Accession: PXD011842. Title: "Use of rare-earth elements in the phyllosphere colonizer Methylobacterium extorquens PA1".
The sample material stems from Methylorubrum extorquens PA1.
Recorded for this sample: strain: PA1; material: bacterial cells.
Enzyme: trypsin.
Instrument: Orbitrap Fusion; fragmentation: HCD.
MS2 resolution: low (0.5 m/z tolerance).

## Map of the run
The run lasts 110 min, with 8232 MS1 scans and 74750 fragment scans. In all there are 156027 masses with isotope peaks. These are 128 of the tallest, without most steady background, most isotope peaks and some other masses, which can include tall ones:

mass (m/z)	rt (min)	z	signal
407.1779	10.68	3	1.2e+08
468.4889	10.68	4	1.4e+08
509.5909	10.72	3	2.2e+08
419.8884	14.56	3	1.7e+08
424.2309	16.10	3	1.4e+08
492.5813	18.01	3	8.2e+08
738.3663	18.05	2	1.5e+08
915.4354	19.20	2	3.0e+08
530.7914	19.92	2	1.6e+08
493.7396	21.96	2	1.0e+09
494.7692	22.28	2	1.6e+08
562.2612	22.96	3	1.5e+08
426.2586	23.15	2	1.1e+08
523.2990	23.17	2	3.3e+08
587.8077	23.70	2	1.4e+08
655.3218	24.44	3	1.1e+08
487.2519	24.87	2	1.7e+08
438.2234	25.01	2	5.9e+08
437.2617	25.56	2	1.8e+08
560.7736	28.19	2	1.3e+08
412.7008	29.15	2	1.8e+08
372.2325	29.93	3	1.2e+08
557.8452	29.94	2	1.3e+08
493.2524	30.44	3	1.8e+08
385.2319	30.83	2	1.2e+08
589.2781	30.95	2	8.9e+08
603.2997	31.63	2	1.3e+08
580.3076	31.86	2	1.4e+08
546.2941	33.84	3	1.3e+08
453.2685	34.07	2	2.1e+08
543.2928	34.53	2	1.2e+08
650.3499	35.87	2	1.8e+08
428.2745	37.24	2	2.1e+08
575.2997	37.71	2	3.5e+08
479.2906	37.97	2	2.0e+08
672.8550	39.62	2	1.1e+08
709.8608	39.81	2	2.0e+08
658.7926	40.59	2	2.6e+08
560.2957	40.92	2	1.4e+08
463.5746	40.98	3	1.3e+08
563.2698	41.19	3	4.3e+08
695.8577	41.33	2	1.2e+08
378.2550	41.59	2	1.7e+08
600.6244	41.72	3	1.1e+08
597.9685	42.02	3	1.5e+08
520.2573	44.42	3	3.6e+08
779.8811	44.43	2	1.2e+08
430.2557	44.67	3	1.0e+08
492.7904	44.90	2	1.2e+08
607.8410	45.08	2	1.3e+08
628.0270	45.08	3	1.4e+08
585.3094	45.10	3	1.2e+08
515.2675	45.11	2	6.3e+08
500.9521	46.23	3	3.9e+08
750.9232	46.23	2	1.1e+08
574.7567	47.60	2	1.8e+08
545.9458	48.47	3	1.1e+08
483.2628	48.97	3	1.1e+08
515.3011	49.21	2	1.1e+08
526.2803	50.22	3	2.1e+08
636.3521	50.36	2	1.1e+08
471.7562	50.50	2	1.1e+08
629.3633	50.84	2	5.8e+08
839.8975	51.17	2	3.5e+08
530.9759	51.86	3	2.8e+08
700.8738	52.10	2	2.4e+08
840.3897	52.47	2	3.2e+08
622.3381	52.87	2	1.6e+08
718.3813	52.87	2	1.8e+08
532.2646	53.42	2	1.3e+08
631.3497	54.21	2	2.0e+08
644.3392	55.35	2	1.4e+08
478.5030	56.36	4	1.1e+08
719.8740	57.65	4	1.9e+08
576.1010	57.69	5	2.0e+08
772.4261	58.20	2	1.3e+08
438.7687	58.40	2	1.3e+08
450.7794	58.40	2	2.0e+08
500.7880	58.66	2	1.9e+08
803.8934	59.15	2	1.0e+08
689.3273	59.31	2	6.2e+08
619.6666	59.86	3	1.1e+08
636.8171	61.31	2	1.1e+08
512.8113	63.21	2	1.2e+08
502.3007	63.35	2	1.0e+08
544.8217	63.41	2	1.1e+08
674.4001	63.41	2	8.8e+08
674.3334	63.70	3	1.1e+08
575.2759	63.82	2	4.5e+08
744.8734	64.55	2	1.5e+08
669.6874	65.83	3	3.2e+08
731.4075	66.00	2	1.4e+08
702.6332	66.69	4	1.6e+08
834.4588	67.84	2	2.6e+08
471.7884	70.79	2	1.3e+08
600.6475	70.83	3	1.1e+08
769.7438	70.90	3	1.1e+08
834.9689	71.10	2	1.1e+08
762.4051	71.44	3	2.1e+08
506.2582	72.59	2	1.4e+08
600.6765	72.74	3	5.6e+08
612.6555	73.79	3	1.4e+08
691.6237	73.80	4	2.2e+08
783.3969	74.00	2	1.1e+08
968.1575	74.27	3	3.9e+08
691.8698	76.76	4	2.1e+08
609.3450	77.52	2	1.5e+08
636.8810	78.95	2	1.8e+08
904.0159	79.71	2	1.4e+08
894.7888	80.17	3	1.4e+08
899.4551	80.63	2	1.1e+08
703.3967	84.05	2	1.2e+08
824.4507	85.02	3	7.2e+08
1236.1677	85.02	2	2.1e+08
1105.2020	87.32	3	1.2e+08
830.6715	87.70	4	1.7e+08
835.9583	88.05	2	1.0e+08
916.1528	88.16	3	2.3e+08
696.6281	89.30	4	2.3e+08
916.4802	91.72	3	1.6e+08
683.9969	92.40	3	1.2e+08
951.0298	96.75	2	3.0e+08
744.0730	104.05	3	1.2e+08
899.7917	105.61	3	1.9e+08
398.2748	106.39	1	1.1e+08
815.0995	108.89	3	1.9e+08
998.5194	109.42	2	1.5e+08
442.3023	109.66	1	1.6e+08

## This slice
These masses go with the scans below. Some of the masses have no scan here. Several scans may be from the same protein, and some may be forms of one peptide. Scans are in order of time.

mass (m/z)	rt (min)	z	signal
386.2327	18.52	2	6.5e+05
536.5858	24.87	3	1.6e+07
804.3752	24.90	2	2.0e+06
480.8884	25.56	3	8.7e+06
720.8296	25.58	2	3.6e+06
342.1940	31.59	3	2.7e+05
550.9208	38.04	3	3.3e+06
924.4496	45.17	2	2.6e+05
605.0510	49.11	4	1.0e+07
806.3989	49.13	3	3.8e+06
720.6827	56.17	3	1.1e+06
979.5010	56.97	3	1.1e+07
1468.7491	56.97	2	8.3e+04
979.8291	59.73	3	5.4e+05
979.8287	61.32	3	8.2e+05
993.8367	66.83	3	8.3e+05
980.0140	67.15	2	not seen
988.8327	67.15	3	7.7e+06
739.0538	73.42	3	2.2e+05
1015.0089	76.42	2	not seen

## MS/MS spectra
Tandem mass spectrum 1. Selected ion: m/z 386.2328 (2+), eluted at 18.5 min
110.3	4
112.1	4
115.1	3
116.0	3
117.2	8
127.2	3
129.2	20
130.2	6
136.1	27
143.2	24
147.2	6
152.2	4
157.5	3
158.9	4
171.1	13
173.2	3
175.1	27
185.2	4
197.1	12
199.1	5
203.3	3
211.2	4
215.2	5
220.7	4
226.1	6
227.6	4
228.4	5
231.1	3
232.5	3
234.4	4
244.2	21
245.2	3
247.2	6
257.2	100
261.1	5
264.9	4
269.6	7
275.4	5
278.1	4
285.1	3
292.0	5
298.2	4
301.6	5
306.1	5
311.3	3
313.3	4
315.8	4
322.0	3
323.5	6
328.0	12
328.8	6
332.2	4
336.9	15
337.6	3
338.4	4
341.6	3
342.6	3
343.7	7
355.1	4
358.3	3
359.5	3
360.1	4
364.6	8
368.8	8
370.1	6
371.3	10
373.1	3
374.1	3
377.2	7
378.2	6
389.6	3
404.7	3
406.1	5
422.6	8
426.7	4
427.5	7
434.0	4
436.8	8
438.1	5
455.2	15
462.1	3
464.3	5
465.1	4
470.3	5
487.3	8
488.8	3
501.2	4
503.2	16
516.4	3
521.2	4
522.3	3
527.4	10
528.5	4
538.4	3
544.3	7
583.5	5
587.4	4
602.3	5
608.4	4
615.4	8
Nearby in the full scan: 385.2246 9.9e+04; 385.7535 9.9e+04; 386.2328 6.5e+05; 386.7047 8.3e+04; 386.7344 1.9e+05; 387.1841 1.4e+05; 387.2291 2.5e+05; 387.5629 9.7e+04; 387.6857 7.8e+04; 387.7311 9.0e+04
ID: unassigned

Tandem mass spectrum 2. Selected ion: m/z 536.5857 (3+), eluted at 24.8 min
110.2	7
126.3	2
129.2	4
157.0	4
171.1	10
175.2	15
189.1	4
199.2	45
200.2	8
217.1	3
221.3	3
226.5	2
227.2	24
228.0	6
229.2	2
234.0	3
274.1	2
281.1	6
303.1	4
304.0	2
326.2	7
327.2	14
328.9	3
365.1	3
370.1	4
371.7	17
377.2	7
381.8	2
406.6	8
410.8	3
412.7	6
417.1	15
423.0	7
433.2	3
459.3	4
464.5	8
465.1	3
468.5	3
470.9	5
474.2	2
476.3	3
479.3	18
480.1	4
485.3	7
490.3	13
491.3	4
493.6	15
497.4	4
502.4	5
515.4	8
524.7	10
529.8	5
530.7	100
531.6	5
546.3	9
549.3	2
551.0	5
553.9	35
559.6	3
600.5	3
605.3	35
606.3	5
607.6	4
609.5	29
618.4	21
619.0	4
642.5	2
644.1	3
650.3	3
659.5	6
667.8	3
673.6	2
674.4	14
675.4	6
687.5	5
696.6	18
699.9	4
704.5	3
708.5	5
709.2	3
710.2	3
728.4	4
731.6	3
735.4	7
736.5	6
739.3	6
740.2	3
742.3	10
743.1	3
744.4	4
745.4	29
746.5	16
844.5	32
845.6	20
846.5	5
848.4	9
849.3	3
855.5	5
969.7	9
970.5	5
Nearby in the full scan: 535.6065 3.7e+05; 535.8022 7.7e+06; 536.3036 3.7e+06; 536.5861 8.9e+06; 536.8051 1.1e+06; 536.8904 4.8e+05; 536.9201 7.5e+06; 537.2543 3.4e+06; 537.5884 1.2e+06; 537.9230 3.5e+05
ID: ESGVEHNLHDISDR, almost certain, 99%
From: DUF883 family protein (KEC54_08950, A0AAX3WJ93, Methylorubrum extorquens)
Fragment matches: 110.2: imm. H, 175.2: y1, 199.2: b2-H2O, 217.1: b2, 274.1: b3, 371.7: y6(2+), 490.3: y4, 491.3: y4+i, 530.7: precursor-H2O(3+), 553.9: y9(2+), 605.3: y5, 606.3: y5+i, 609.5: y10-H2O(2+), 618.4: y10(2+), 696.6: y12(2+), 742.3: y6, 743.1: y6+i, 848.4: b8-H2O, 849.3: b8-H2O+i, 855.5: y7, 969.7: y8, 970.5: y8+i

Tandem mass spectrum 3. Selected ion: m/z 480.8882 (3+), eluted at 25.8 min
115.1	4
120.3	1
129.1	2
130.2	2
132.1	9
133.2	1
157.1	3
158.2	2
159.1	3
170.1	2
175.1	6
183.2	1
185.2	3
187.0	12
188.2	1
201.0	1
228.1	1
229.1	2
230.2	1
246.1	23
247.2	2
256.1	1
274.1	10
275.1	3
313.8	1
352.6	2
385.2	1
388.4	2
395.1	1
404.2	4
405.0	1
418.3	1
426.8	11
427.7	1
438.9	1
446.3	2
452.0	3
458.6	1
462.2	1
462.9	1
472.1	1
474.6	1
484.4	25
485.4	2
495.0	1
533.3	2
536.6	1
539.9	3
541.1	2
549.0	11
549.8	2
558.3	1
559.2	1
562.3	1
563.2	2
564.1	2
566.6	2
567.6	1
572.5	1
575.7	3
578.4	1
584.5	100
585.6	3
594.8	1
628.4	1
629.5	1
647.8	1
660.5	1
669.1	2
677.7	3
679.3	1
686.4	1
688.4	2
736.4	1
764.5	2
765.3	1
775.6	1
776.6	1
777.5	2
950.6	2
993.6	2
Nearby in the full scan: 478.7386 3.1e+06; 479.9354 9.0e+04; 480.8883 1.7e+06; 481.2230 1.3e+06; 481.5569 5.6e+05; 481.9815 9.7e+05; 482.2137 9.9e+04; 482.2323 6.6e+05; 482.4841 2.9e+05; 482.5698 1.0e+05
ID: SWAEDRYETQR, almost certain, 99%
From: DUF883 family protein (KEC54_08950, A0AAX3WJ93, Methylorubrum extorquens)
Fragment matches: 157.1: y1-H2O, 159.1: imm. W, 175.1: y1, 246.1: a2, 274.1: b2, 404.2: y3, 405.0: y3+i, 426.8: y6(2+), 452.0: y10(3+), 484.4: y7(2+), 539.9: y8-H2O(2+), 549.0: y8(2+), 584.5: y9(2+), 677.7: y10(2+)

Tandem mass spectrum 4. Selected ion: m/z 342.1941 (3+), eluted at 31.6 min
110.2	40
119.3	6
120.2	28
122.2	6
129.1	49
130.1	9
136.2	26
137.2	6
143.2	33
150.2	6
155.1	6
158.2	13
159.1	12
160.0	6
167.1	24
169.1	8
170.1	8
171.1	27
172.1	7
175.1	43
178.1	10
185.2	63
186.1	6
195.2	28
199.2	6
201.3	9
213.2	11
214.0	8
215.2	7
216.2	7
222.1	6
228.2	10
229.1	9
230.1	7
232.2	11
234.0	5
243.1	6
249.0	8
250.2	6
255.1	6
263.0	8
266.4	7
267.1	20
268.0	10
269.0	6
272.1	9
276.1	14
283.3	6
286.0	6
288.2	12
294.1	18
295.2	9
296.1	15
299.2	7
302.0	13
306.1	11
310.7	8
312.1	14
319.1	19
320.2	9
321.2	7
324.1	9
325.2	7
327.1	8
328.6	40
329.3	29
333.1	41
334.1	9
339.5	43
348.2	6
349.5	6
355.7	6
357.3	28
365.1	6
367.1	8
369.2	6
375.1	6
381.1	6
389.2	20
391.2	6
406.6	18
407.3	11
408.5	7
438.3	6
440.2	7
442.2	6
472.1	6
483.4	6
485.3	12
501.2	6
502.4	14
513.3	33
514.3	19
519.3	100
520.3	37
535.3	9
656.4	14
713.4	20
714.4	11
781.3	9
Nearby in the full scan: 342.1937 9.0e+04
ID: LVVGHWTGR, almost certain, 99%
From: Protein-L-isoaspartate O-methyltransferase (KEC54_23710, A0AAX3WFA4, Methylorubrum extorquens)
Fragment matches: 110.2: imm. H, 175.1: y1, 185.2: a2 or b4(2+), 195.2: b2-H2O, 213.2: b2, 232.2: y2, 312.1: b3, 328.6: y5(2+), 333.1: y3, 357.3: y6(2+), 369.2: b4, 406.6: y7(2+), 519.3: y4, 520.3: y4+i, 656.4: y5, 713.4: y6, 714.4: y6+i

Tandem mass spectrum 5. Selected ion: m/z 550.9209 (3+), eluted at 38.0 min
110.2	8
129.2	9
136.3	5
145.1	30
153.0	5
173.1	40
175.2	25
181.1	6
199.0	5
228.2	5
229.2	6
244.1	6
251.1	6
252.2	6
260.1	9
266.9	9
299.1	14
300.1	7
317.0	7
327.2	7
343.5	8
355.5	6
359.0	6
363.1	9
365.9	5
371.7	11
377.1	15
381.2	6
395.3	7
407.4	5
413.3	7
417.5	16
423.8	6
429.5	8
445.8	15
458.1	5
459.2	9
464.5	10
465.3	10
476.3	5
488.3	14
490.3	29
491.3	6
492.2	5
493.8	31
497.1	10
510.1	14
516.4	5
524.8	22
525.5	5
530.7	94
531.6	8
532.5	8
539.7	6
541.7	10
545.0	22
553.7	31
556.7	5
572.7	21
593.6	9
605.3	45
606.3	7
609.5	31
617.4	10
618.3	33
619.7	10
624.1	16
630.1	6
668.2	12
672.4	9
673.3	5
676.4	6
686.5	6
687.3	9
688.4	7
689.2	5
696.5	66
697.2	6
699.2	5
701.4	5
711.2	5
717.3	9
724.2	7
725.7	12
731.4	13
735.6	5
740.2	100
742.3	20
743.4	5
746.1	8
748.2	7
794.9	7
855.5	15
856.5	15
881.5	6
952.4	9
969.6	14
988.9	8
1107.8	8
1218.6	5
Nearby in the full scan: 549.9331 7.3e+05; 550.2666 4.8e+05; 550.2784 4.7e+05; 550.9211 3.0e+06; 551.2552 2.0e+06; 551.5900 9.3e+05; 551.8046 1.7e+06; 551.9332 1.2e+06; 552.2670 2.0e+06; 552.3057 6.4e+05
Compared with scan 2, this peptide measures about 43.01 Da heavier. Recurring here: scan 2's y5, y6, y6(2+), y7, y8, y9(2+), y10(2+) and y12(2+). Moved by the same mass: scan 2's b2 to 260.1, b3 to 317.0.
ID: (+43.01)-ESGVEHNLHDISDR, highly likely, 90%
From: DUF883 family protein (KEC54_08950, A0AAX3WJ93, Methylorubrum extorquens)
Fragment matches: 145.1: a1, 173.1: b1, 175.2: y1, 260.1: b2, 299.1: b3-H2O, 317.0: b3, 371.7: y6(2+), 377.1: y3, 445.8: y11(3+), 490.3: y4, 491.3: y4+i, 493.8: y13(3+), 553.7: y9(2+), 572.7: b10-NH3(2+) or b10-H2O(2+), 605.3: y5, 606.3: y5+i, 609.5: y10-H2O(2+), 618.3: y10(2+), 668.2: y11(2+), 672.4: b12-H2O(2+), 687.3: y12-H2O(2+), 696.5: y12(2+), 740.2: y13(2+), 742.3: y6, 743.4: y6+i, 855.5: y7, 952.4: y8-NH3, 969.6: y8, 1218.6: y10-NH3

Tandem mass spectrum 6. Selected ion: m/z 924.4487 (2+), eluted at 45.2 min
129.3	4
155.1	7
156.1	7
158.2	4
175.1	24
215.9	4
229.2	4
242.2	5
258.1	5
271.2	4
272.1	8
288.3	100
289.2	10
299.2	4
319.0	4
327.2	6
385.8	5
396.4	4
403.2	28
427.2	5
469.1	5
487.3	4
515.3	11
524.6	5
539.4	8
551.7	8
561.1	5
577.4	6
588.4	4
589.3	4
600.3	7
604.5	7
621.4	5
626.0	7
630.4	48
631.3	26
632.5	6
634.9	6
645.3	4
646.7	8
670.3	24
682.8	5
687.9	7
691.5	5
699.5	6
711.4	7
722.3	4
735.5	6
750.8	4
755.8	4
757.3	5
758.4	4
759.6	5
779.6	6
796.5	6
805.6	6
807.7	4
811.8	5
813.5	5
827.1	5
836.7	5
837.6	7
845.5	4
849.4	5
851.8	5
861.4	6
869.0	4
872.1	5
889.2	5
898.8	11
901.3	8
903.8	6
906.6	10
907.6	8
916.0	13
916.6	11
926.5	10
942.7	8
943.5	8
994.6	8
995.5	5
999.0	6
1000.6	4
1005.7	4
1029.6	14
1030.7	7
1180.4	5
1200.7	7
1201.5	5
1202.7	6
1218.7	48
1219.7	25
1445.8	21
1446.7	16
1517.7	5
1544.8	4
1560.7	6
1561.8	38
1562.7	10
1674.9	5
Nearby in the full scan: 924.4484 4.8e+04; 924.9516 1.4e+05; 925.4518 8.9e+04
ID: TRQEDQALGPYADDLR, almost certain, 99%
From: DUF883 family protein (KEC54_08950, A0AAX3WJ93, Methylorubrum extorquens)
Fragment matches: 158.2: y1-NH3, 175.1: y1, 271.2: y2-NH3, 288.3: y2, 403.2: y3, 487.3: a4, 515.3: b4, 589.3: y5, 630.4: b5, 631.3: b5+i, 735.5: y6-NH3, 758.4: b6, 849.4: y7, 906.6: y8, 1200.7: y11-H2O, 1201.5: y11-H2O+i, 1218.7: y11, 1219.7: y11+i, 1445.8: b13, 1446.7: b13+i, 1560.7: b14

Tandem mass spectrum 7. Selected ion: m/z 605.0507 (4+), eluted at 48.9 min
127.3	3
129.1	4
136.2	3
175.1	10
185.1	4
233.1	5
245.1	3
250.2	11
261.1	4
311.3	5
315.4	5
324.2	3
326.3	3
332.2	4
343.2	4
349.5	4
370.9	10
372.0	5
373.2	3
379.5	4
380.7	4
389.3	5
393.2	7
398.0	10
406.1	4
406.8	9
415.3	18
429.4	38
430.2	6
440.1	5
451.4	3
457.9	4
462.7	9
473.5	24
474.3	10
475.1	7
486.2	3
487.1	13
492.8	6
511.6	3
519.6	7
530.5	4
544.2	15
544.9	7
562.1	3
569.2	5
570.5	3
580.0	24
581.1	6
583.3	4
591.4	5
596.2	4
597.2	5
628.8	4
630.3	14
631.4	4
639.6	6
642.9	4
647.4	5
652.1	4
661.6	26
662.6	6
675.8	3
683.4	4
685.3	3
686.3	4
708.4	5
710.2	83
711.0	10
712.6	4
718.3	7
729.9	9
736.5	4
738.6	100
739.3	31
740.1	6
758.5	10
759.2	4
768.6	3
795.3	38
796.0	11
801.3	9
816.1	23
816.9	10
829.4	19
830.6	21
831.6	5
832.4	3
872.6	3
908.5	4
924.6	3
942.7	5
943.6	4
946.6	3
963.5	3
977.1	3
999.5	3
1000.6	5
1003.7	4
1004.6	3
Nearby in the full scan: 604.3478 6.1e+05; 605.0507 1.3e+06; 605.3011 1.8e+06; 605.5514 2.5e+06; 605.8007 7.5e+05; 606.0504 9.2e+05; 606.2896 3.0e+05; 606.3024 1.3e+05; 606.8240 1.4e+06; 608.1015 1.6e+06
Against scan 6, the neutral mass is about 569.29 Da heavier. Shared peaks include scan 6's b5, b6 and y1.
ID: TRQEDQALGPYADDLRDQGIR, almost certain, 99%
From: DUF883 family protein (KEC54_08950, A0AAX3WJ93, Methylorubrum extorquens)
Fragment matches: 136.2: imm. Y, 175.1: y1, 415.3: b7(2+), 429.4: y7(2+), 473.5: y4, 474.3: y4+i, 580.0: y10(2+), 630.3: b5, 631.4: b5+i, 661.6: y11(2+), 710.2: y12(2+), 738.6: y13(2+), 758.5: b6, 795.3: y14(2+), 829.4: b7, 830.6: y15(2+), 942.7: b8, 999.5: b9

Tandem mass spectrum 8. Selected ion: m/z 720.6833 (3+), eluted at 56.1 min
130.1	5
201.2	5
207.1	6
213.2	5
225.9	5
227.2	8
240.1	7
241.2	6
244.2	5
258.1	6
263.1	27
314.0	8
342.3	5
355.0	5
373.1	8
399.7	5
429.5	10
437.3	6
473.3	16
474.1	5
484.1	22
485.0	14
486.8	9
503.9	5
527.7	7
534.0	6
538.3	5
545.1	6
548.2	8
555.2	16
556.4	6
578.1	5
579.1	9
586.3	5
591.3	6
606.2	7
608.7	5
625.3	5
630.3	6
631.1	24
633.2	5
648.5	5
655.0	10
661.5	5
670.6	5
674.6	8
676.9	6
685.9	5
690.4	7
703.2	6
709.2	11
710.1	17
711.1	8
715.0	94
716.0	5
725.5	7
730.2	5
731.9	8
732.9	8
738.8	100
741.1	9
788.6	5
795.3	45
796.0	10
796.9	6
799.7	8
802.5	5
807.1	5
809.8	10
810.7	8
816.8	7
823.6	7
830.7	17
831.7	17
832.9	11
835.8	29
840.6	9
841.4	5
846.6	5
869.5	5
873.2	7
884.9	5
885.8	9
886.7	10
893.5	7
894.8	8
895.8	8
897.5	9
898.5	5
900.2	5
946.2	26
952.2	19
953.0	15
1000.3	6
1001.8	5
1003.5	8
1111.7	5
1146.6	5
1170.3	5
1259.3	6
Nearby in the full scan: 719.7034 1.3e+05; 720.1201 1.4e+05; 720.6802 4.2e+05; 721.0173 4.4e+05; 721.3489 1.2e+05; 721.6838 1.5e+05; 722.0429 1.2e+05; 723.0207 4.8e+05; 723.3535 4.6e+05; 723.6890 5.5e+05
Compared with scan 7, this peptide measures about 257.15 Da lighter. The peaks in common include scan 7's y4, y7(2+), y11(2+), y12(2+), y13(2+), y14(2+) and y15(2+). Shifted by that mass: that scan's b5 to 373.1 (b3 here).
ID: QEDQALGPYADDLRDQGIR, almost certain, 99%
From: DUF883 family protein (KEC54_08950, A0AAX3WJ93, Methylorubrum extorquens)
Fragment matches: 240.1: b2-H2O, 258.1: b2, 373.1: b3, 429.5: y7(2+), 473.3: y4, 474.1: y4+i, 484.1: b4-NH3, 486.8: y8(2+) or y13-H2O(3+), 555.2: b5-NH3, 661.5: y11(2+), 709.2: b13(2+), 710.1: y12(2+), 715.0: precursor-H2O(3+), 738.8: y13(2+), 795.3: y14(2+), 830.7: y15(2+), 835.8: b15-NH3(2+) or b15-H2O(2+), 894.8: y16(2+), 952.2: y17(2+)

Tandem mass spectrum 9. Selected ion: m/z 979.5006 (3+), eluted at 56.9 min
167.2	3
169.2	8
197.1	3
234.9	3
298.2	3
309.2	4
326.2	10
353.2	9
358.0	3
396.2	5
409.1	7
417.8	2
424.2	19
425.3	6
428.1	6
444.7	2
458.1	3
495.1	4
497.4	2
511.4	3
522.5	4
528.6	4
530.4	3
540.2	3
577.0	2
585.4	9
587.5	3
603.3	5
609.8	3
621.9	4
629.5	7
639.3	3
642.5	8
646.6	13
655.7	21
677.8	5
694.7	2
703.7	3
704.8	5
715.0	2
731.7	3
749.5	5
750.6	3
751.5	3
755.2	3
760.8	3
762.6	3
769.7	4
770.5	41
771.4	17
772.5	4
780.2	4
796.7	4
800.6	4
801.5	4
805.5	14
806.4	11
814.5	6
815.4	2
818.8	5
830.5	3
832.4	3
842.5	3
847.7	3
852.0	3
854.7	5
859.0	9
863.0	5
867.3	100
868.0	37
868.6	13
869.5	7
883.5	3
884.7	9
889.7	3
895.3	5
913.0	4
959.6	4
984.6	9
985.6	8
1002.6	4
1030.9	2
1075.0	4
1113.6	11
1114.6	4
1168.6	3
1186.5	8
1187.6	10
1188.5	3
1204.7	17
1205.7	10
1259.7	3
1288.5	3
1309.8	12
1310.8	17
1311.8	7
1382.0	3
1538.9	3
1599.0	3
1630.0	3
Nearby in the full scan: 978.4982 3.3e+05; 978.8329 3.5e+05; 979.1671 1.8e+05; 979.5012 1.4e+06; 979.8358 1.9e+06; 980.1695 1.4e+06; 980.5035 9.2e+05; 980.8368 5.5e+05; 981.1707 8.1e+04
ID: SQGPNHQGPVTTPPTGAPVETLPENIAAR, almost certain, 98%
From: DUF883 family protein (KEC54_08950, A0AAX3WJ93, Methylorubrum extorquens)
Fragment matches: 353.2: b4-NH3, 642.5: b13-H2O(2+), 655.7: y12(2+), 749.5: b7, 770.5: y7, 771.4: y7+i, 805.5: b17-H2O(2+), 814.5: b17(2+), 863.0: b18(2+), 867.3: y17(2+), 984.6: y9, 1002.6: b10, 1113.6: y10, 1114.6: y10+i, 1187.6: b12-NH3, 1188.5: b12-NH3+i, 1204.7: b12, 1205.7: b12+i, 1309.8: y12, 1310.8: b26(2+), 1538.9: y15

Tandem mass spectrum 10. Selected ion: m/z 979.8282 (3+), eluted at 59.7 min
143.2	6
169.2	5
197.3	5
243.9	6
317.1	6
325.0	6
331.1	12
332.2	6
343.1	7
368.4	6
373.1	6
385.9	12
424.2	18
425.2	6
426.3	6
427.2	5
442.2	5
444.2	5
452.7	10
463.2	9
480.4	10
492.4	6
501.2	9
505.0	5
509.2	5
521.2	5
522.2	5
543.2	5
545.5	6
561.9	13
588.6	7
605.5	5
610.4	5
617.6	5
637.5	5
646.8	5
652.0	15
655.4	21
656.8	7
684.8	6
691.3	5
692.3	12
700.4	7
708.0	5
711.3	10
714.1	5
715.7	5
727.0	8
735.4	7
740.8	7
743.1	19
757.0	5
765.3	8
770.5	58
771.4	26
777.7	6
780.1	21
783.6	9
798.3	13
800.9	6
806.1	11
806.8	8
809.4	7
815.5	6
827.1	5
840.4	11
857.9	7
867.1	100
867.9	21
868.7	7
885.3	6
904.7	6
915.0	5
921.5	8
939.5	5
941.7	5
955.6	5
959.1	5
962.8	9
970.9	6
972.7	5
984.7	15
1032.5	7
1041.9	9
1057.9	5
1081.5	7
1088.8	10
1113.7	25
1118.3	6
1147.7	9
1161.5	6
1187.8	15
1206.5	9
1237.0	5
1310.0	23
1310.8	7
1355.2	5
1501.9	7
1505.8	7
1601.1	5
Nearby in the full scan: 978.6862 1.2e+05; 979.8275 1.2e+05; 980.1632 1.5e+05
ID: SQGPN(+0.98)HQGPVTTPPTGAPVETLPENIAAR, about even, 40%; else SQ(+0.98)GPNHQGPVTTPPTGAPVETLPENIAAR, less likely, 35%; else SQGPNHQ(+0.98)GPVTTPPTGAPVETLPENIAAR, less likely, 10%; else another sequence or form, less likely, 15%
These differ only in where the modification sits.
From: DUF883 family protein (KEC54_08950, A0AAX3WJ93, Methylorubrum extorquens)
Fragment matches, taking the likeliest candidate: 385.9: y7(2+), 452.7: b9(2+), 652.0: b13(2+), 655.4: y6-H2O or y12(2+), 700.4: b14(2+), 770.5: y7, 771.4: y7+i, 806.1: b17-H2O(2+), 867.1: y17(2+), 984.7: y9, 1113.7: y10, 1187.8: b12-H2O, 1310.0: y12

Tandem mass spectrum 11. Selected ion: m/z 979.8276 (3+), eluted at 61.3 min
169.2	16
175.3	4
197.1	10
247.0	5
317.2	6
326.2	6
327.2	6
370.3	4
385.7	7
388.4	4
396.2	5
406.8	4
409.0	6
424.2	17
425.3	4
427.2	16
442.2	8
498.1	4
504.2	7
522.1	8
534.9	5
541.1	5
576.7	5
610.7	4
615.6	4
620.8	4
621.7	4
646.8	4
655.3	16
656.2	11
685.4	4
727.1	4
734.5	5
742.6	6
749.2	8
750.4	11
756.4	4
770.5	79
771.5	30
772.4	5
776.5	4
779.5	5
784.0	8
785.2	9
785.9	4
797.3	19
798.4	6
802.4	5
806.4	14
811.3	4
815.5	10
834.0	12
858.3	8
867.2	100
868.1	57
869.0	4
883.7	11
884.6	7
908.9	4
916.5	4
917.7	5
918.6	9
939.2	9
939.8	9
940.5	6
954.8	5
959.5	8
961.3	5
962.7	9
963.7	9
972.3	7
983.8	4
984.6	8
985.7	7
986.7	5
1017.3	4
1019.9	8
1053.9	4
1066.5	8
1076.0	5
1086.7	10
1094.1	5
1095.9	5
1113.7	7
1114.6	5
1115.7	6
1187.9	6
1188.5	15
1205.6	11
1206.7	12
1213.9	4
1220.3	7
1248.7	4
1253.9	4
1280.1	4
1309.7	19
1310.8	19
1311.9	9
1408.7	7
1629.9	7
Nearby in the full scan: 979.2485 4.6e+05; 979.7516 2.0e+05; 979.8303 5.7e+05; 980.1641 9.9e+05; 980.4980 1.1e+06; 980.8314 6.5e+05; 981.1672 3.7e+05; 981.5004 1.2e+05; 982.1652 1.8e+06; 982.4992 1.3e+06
ID: no confident match

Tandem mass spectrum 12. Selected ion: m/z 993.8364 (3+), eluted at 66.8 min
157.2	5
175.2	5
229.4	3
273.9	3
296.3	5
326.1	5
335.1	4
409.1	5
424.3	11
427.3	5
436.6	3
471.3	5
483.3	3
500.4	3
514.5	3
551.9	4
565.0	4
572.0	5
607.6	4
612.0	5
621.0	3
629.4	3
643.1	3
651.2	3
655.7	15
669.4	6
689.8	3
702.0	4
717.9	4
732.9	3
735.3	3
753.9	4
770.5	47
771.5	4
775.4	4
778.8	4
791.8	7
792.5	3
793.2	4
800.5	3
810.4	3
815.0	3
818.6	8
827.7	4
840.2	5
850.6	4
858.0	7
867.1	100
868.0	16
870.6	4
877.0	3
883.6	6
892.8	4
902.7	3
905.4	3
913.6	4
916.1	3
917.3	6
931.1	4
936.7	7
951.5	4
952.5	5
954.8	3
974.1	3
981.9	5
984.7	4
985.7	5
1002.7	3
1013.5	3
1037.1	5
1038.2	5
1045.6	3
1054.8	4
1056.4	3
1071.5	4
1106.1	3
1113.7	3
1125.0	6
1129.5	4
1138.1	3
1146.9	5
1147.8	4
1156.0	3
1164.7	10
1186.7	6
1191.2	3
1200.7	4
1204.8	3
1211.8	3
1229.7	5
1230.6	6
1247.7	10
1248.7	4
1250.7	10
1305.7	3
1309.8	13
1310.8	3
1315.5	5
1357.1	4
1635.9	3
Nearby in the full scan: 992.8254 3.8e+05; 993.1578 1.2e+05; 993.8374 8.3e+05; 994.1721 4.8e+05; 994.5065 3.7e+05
ID: unknown

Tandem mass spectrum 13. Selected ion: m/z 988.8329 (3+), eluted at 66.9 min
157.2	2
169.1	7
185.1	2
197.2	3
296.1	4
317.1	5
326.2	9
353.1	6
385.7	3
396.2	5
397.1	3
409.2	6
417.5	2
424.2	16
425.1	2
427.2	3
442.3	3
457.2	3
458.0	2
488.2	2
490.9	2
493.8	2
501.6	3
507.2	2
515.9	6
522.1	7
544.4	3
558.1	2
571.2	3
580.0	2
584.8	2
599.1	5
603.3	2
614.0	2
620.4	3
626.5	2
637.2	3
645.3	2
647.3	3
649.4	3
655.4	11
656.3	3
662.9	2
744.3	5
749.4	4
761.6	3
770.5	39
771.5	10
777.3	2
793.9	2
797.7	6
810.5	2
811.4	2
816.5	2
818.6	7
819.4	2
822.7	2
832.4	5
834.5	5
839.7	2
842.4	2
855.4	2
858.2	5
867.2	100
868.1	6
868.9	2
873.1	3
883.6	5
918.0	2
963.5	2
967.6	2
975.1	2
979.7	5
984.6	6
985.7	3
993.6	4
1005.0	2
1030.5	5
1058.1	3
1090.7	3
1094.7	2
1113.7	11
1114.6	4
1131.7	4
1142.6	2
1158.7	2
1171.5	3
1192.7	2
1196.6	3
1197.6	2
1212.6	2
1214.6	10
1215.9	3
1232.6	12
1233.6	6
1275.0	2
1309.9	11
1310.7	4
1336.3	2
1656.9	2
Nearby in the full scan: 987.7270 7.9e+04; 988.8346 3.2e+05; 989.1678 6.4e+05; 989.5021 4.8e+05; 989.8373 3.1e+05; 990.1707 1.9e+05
Relative to scan 9, this peptide measures about 28.00 Da heavier. Shared peaks include scan 9's y7, y9, y10, y12 and y17(2+). Moved by the same mass: that scan's b10 to 1030.5, b12 to 1232.6.
ID: (+27.99)-SQGPNHQGPVTTPPTGAPVETLPENIAAR, more likely than not, 80%; else another sequence or form, less likely, 20%
From: DUF883 family protein (KEC54_08950, A0AAX3WJ93, Methylorubrum extorquens), if the peptide is right
Fragment matches: 385.7: y7(2+), 442.3: y8(2+), 515.9: b10(2+), 544.4: y5, 649.4: b6, 655.4: y6-H2O or y12(2+), 749.4: a7, 770.5: y7, 771.5: y7+i, 816.5: b8-H2O, 834.5: b8, 867.2: y17(2+), 883.6: y8, 984.6: y9, 985.7: y9+i, 1030.5: b10, 1113.7: y10, 1131.7: b11, 1158.7: y23(2+), 1214.6: b12-H2O, 1232.6: b12, 1233.6: b12+i, 1309.9: y12, 1310.7: y12+i

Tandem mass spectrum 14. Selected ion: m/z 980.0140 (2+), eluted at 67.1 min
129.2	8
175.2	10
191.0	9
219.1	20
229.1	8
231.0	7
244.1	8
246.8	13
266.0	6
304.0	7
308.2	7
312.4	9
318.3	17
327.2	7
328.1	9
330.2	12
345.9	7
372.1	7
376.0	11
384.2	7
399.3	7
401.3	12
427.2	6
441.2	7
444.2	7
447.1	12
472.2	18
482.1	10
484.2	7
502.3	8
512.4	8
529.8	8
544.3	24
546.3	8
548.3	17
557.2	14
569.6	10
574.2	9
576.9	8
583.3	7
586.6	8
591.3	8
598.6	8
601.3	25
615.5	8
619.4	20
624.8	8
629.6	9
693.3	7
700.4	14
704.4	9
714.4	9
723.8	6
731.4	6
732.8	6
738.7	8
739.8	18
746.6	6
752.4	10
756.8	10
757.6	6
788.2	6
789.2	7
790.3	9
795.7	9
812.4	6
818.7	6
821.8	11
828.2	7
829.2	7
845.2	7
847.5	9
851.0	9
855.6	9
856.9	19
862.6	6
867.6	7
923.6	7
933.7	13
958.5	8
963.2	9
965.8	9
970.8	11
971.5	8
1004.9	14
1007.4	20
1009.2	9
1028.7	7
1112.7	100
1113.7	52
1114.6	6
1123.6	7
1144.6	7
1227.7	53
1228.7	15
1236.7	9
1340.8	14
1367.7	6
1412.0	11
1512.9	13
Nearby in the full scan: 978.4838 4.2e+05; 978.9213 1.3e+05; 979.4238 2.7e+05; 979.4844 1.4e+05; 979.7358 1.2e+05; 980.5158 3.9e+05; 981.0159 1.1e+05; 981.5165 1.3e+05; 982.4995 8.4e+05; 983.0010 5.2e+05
ID: AFVETALDPENLDAAVKR, almost certain, 99%
From: DUF883 family protein (KEC54_08950, A0AAX3WJ93, Methylorubrum extorquens)
Fragment matches: 175.2: y1, 219.1: b2, 318.3: b3, 544.3: y5, 548.3: b5, 591.3: a6, 601.3: b6-H2O, 619.4: b6, 704.4: a7, 714.4: b7-H2O, 847.5: b8, 1112.7: y10, 1113.7: y10+i, 1227.7: y11, 1228.7: y11+i, 1340.8: y12, 1512.9: y14

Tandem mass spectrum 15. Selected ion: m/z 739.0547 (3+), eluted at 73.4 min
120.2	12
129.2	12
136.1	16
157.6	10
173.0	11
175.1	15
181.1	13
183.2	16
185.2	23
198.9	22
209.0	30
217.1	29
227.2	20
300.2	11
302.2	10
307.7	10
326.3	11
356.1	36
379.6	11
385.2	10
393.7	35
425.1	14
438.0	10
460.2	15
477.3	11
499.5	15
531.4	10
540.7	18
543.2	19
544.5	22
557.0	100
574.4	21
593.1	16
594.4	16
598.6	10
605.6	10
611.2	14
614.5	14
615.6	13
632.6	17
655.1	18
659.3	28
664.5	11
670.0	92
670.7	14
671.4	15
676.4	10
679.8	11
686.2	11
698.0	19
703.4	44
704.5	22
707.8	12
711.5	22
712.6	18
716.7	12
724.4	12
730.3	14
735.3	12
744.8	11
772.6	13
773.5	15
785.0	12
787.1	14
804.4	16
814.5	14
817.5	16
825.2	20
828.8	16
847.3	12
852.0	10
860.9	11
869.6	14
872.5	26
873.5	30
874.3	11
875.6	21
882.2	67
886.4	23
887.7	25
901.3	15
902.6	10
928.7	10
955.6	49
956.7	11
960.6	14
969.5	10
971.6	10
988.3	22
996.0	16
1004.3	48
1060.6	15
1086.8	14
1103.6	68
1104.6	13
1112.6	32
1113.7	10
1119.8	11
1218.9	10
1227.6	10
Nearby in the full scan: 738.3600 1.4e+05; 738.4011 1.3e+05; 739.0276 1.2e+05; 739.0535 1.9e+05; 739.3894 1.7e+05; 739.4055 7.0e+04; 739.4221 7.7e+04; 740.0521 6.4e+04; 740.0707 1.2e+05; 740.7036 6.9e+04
ID: (+43.01)-GRAFVETALDPENLDAAVKR, less likely, 35%; else another sequence or form, more likely than not, 65%
From: DUF883 family protein (KEC54_08950, A0AAX3WJ93, Methylorubrum extorquens), if the peptide is right
Fragment matches: 120.2: imm. F, 129.2: b2(2+), 175.1: y1, 300.2: a3, 544.5: y5, 557.0: y10(2+), 574.4: b5, 614.5: y11(2+), 659.3: y6, 703.4: b6, 704.5: b6+i, 772.6: y7, 804.4: b7, 875.6: b8, 886.4: y8, 1103.6: b10, 1104.6: b10+i, 1112.6: y10, 1113.7: y10+i, 1227.6: y11

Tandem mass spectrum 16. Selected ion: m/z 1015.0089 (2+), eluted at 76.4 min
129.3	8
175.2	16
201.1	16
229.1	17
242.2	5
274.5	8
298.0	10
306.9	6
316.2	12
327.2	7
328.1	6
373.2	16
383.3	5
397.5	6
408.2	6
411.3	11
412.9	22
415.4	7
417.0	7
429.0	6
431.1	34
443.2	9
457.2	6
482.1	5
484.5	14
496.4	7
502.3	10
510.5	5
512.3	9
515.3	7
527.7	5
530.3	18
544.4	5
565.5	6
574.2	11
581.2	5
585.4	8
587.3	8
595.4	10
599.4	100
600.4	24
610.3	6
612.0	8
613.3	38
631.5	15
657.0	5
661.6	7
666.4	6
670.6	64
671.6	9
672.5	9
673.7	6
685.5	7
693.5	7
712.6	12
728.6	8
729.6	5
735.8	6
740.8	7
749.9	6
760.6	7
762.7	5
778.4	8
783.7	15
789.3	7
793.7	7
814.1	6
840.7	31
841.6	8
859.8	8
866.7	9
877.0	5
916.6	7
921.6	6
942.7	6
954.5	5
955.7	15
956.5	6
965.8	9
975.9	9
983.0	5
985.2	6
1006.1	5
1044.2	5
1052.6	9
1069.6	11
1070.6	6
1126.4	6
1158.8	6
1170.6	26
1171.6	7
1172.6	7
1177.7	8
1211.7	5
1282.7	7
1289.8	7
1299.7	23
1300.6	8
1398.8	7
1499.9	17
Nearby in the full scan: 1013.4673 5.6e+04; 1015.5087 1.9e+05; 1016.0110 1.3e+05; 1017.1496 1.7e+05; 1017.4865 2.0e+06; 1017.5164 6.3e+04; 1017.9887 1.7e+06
ID: DLSDVTVETNDGLAPEVVR, almost certain, 99%
From: Protein-L-isoaspartate O-methyltransferase (KEC54_23710, A0AAX3WFA4, Methylorubrum extorquens)
Fragment matches: 175.2: y1, 201.1: a2, 229.1: b2, 316.2: b3, 373.2: y3, 431.1: b4, 484.5: y4-H2O, 502.3: y4 or a5, 512.3: b5-H2O, 530.3: b5, 599.4: y5, 600.4: y5+i, 613.3: b6-H2O, 631.5: b6, 670.6: y6, 671.6: y6+i, 712.6: b7-H2O, 783.7: y7, 840.7: y8, 955.7: y9, 956.5: y9+i, 1006.1: precursor-H2O(2+), 1052.6: y10-NH3, 1069.6: y10, 1070.6: y10+i, 1170.6: y11, 1172.6: b11-NH3, 1282.7: y12-NH3, 1299.7: y12, 1300.6: y12+i, 1398.8: y13, 1499.9: y14

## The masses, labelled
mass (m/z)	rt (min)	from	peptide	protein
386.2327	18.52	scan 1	not assigned	-
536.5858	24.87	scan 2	ESGVEHNLHDISDR	DUF883 family protein (A0AAX3WJ93)
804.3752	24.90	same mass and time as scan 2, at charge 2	ESGVEHNLHDISDR	DUF883 family protein (A0AAX3WJ93)
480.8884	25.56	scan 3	SWAEDRYETQR	DUF883 family protein (A0AAX3WJ93)
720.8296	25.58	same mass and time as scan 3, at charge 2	SWAEDRYETQR	DUF883 family protein (A0AAX3WJ93)
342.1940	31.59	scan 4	LVVGHWTGR	Protein-L-isoaspartate O-methyltransferase (A0AAX3WFA4)
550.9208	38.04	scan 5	(+43.01)-ESGVEHNLHDISDR	DUF883 family protein (A0AAX3WJ93)
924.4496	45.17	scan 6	TRQEDQALGPYADDLR	DUF883 family protein (A0AAX3WJ93)
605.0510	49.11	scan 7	TRQEDQALGPYADDLRDQGIR	DUF883 family protein (A0AAX3WJ93)
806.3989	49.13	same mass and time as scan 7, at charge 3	TRQEDQALGPYADDLRDQGIR	DUF883 family protein (A0AAX3WJ93)
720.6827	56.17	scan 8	QEDQALGPYADDLRDQGIR	DUF883 family protein (A0AAX3WJ93)
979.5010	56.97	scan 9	SQGPNHQGPVTTPPTGAPVETLPENIAAR	DUF883 family protein (A0AAX3WJ93)
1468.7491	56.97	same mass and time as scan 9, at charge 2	SQGPNHQGPVTTPPTGAPVETLPENIAAR	DUF883 family protein (A0AAX3WJ93)
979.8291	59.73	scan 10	SQGPN(+0.98)HQGPVTTPPTGAPVETLPENIAAR (site uncertain)	DUF883 family protein (A0AAX3WJ93)
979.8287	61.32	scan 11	not assigned	-
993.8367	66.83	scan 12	not assigned	-
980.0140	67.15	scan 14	AFVETALDPENLDAAVKR	DUF883 family protein (A0AAX3WJ93)
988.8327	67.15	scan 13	(+27.99)-SQGPNHQGPVTTPPTGAPVETLPENIAAR (uncertain)	DUF883 family protein (A0AAX3WJ93), if the peptide is right
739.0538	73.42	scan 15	(+43.01)-GRAFVETALDPENLDAAVKR (only a guess)	DUF883 family protein (A0AAX3WJ93), if the peptide is right
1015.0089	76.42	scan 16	DLSDVTVETNDGLAPEVVR	Protein-L-isoaspartate O-methyltransferase (A0AAX3WFA4)

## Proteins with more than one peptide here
- Scans 2, 3, 5, 6, 7, 8, 9, 10 and 14: 7 peptides of DUF883 family protein (KEC54_08950, A0AAX3WJ93, Methylorubrum extorquens). These scans cover residues 2-30, 36-49, 125-135, 185-205 and 216-233 of its 282 residues. Scans 13 and 15 may belong here too.
- Scans 4 and 16: 2 peptides of Protein-L-isoaspartate O-methyltransferase (KEC54_23710, A0AAX3WFA4, Methylorubrum extorquens). These scans cover residues 140-158 and 188-196 of its 232 residues.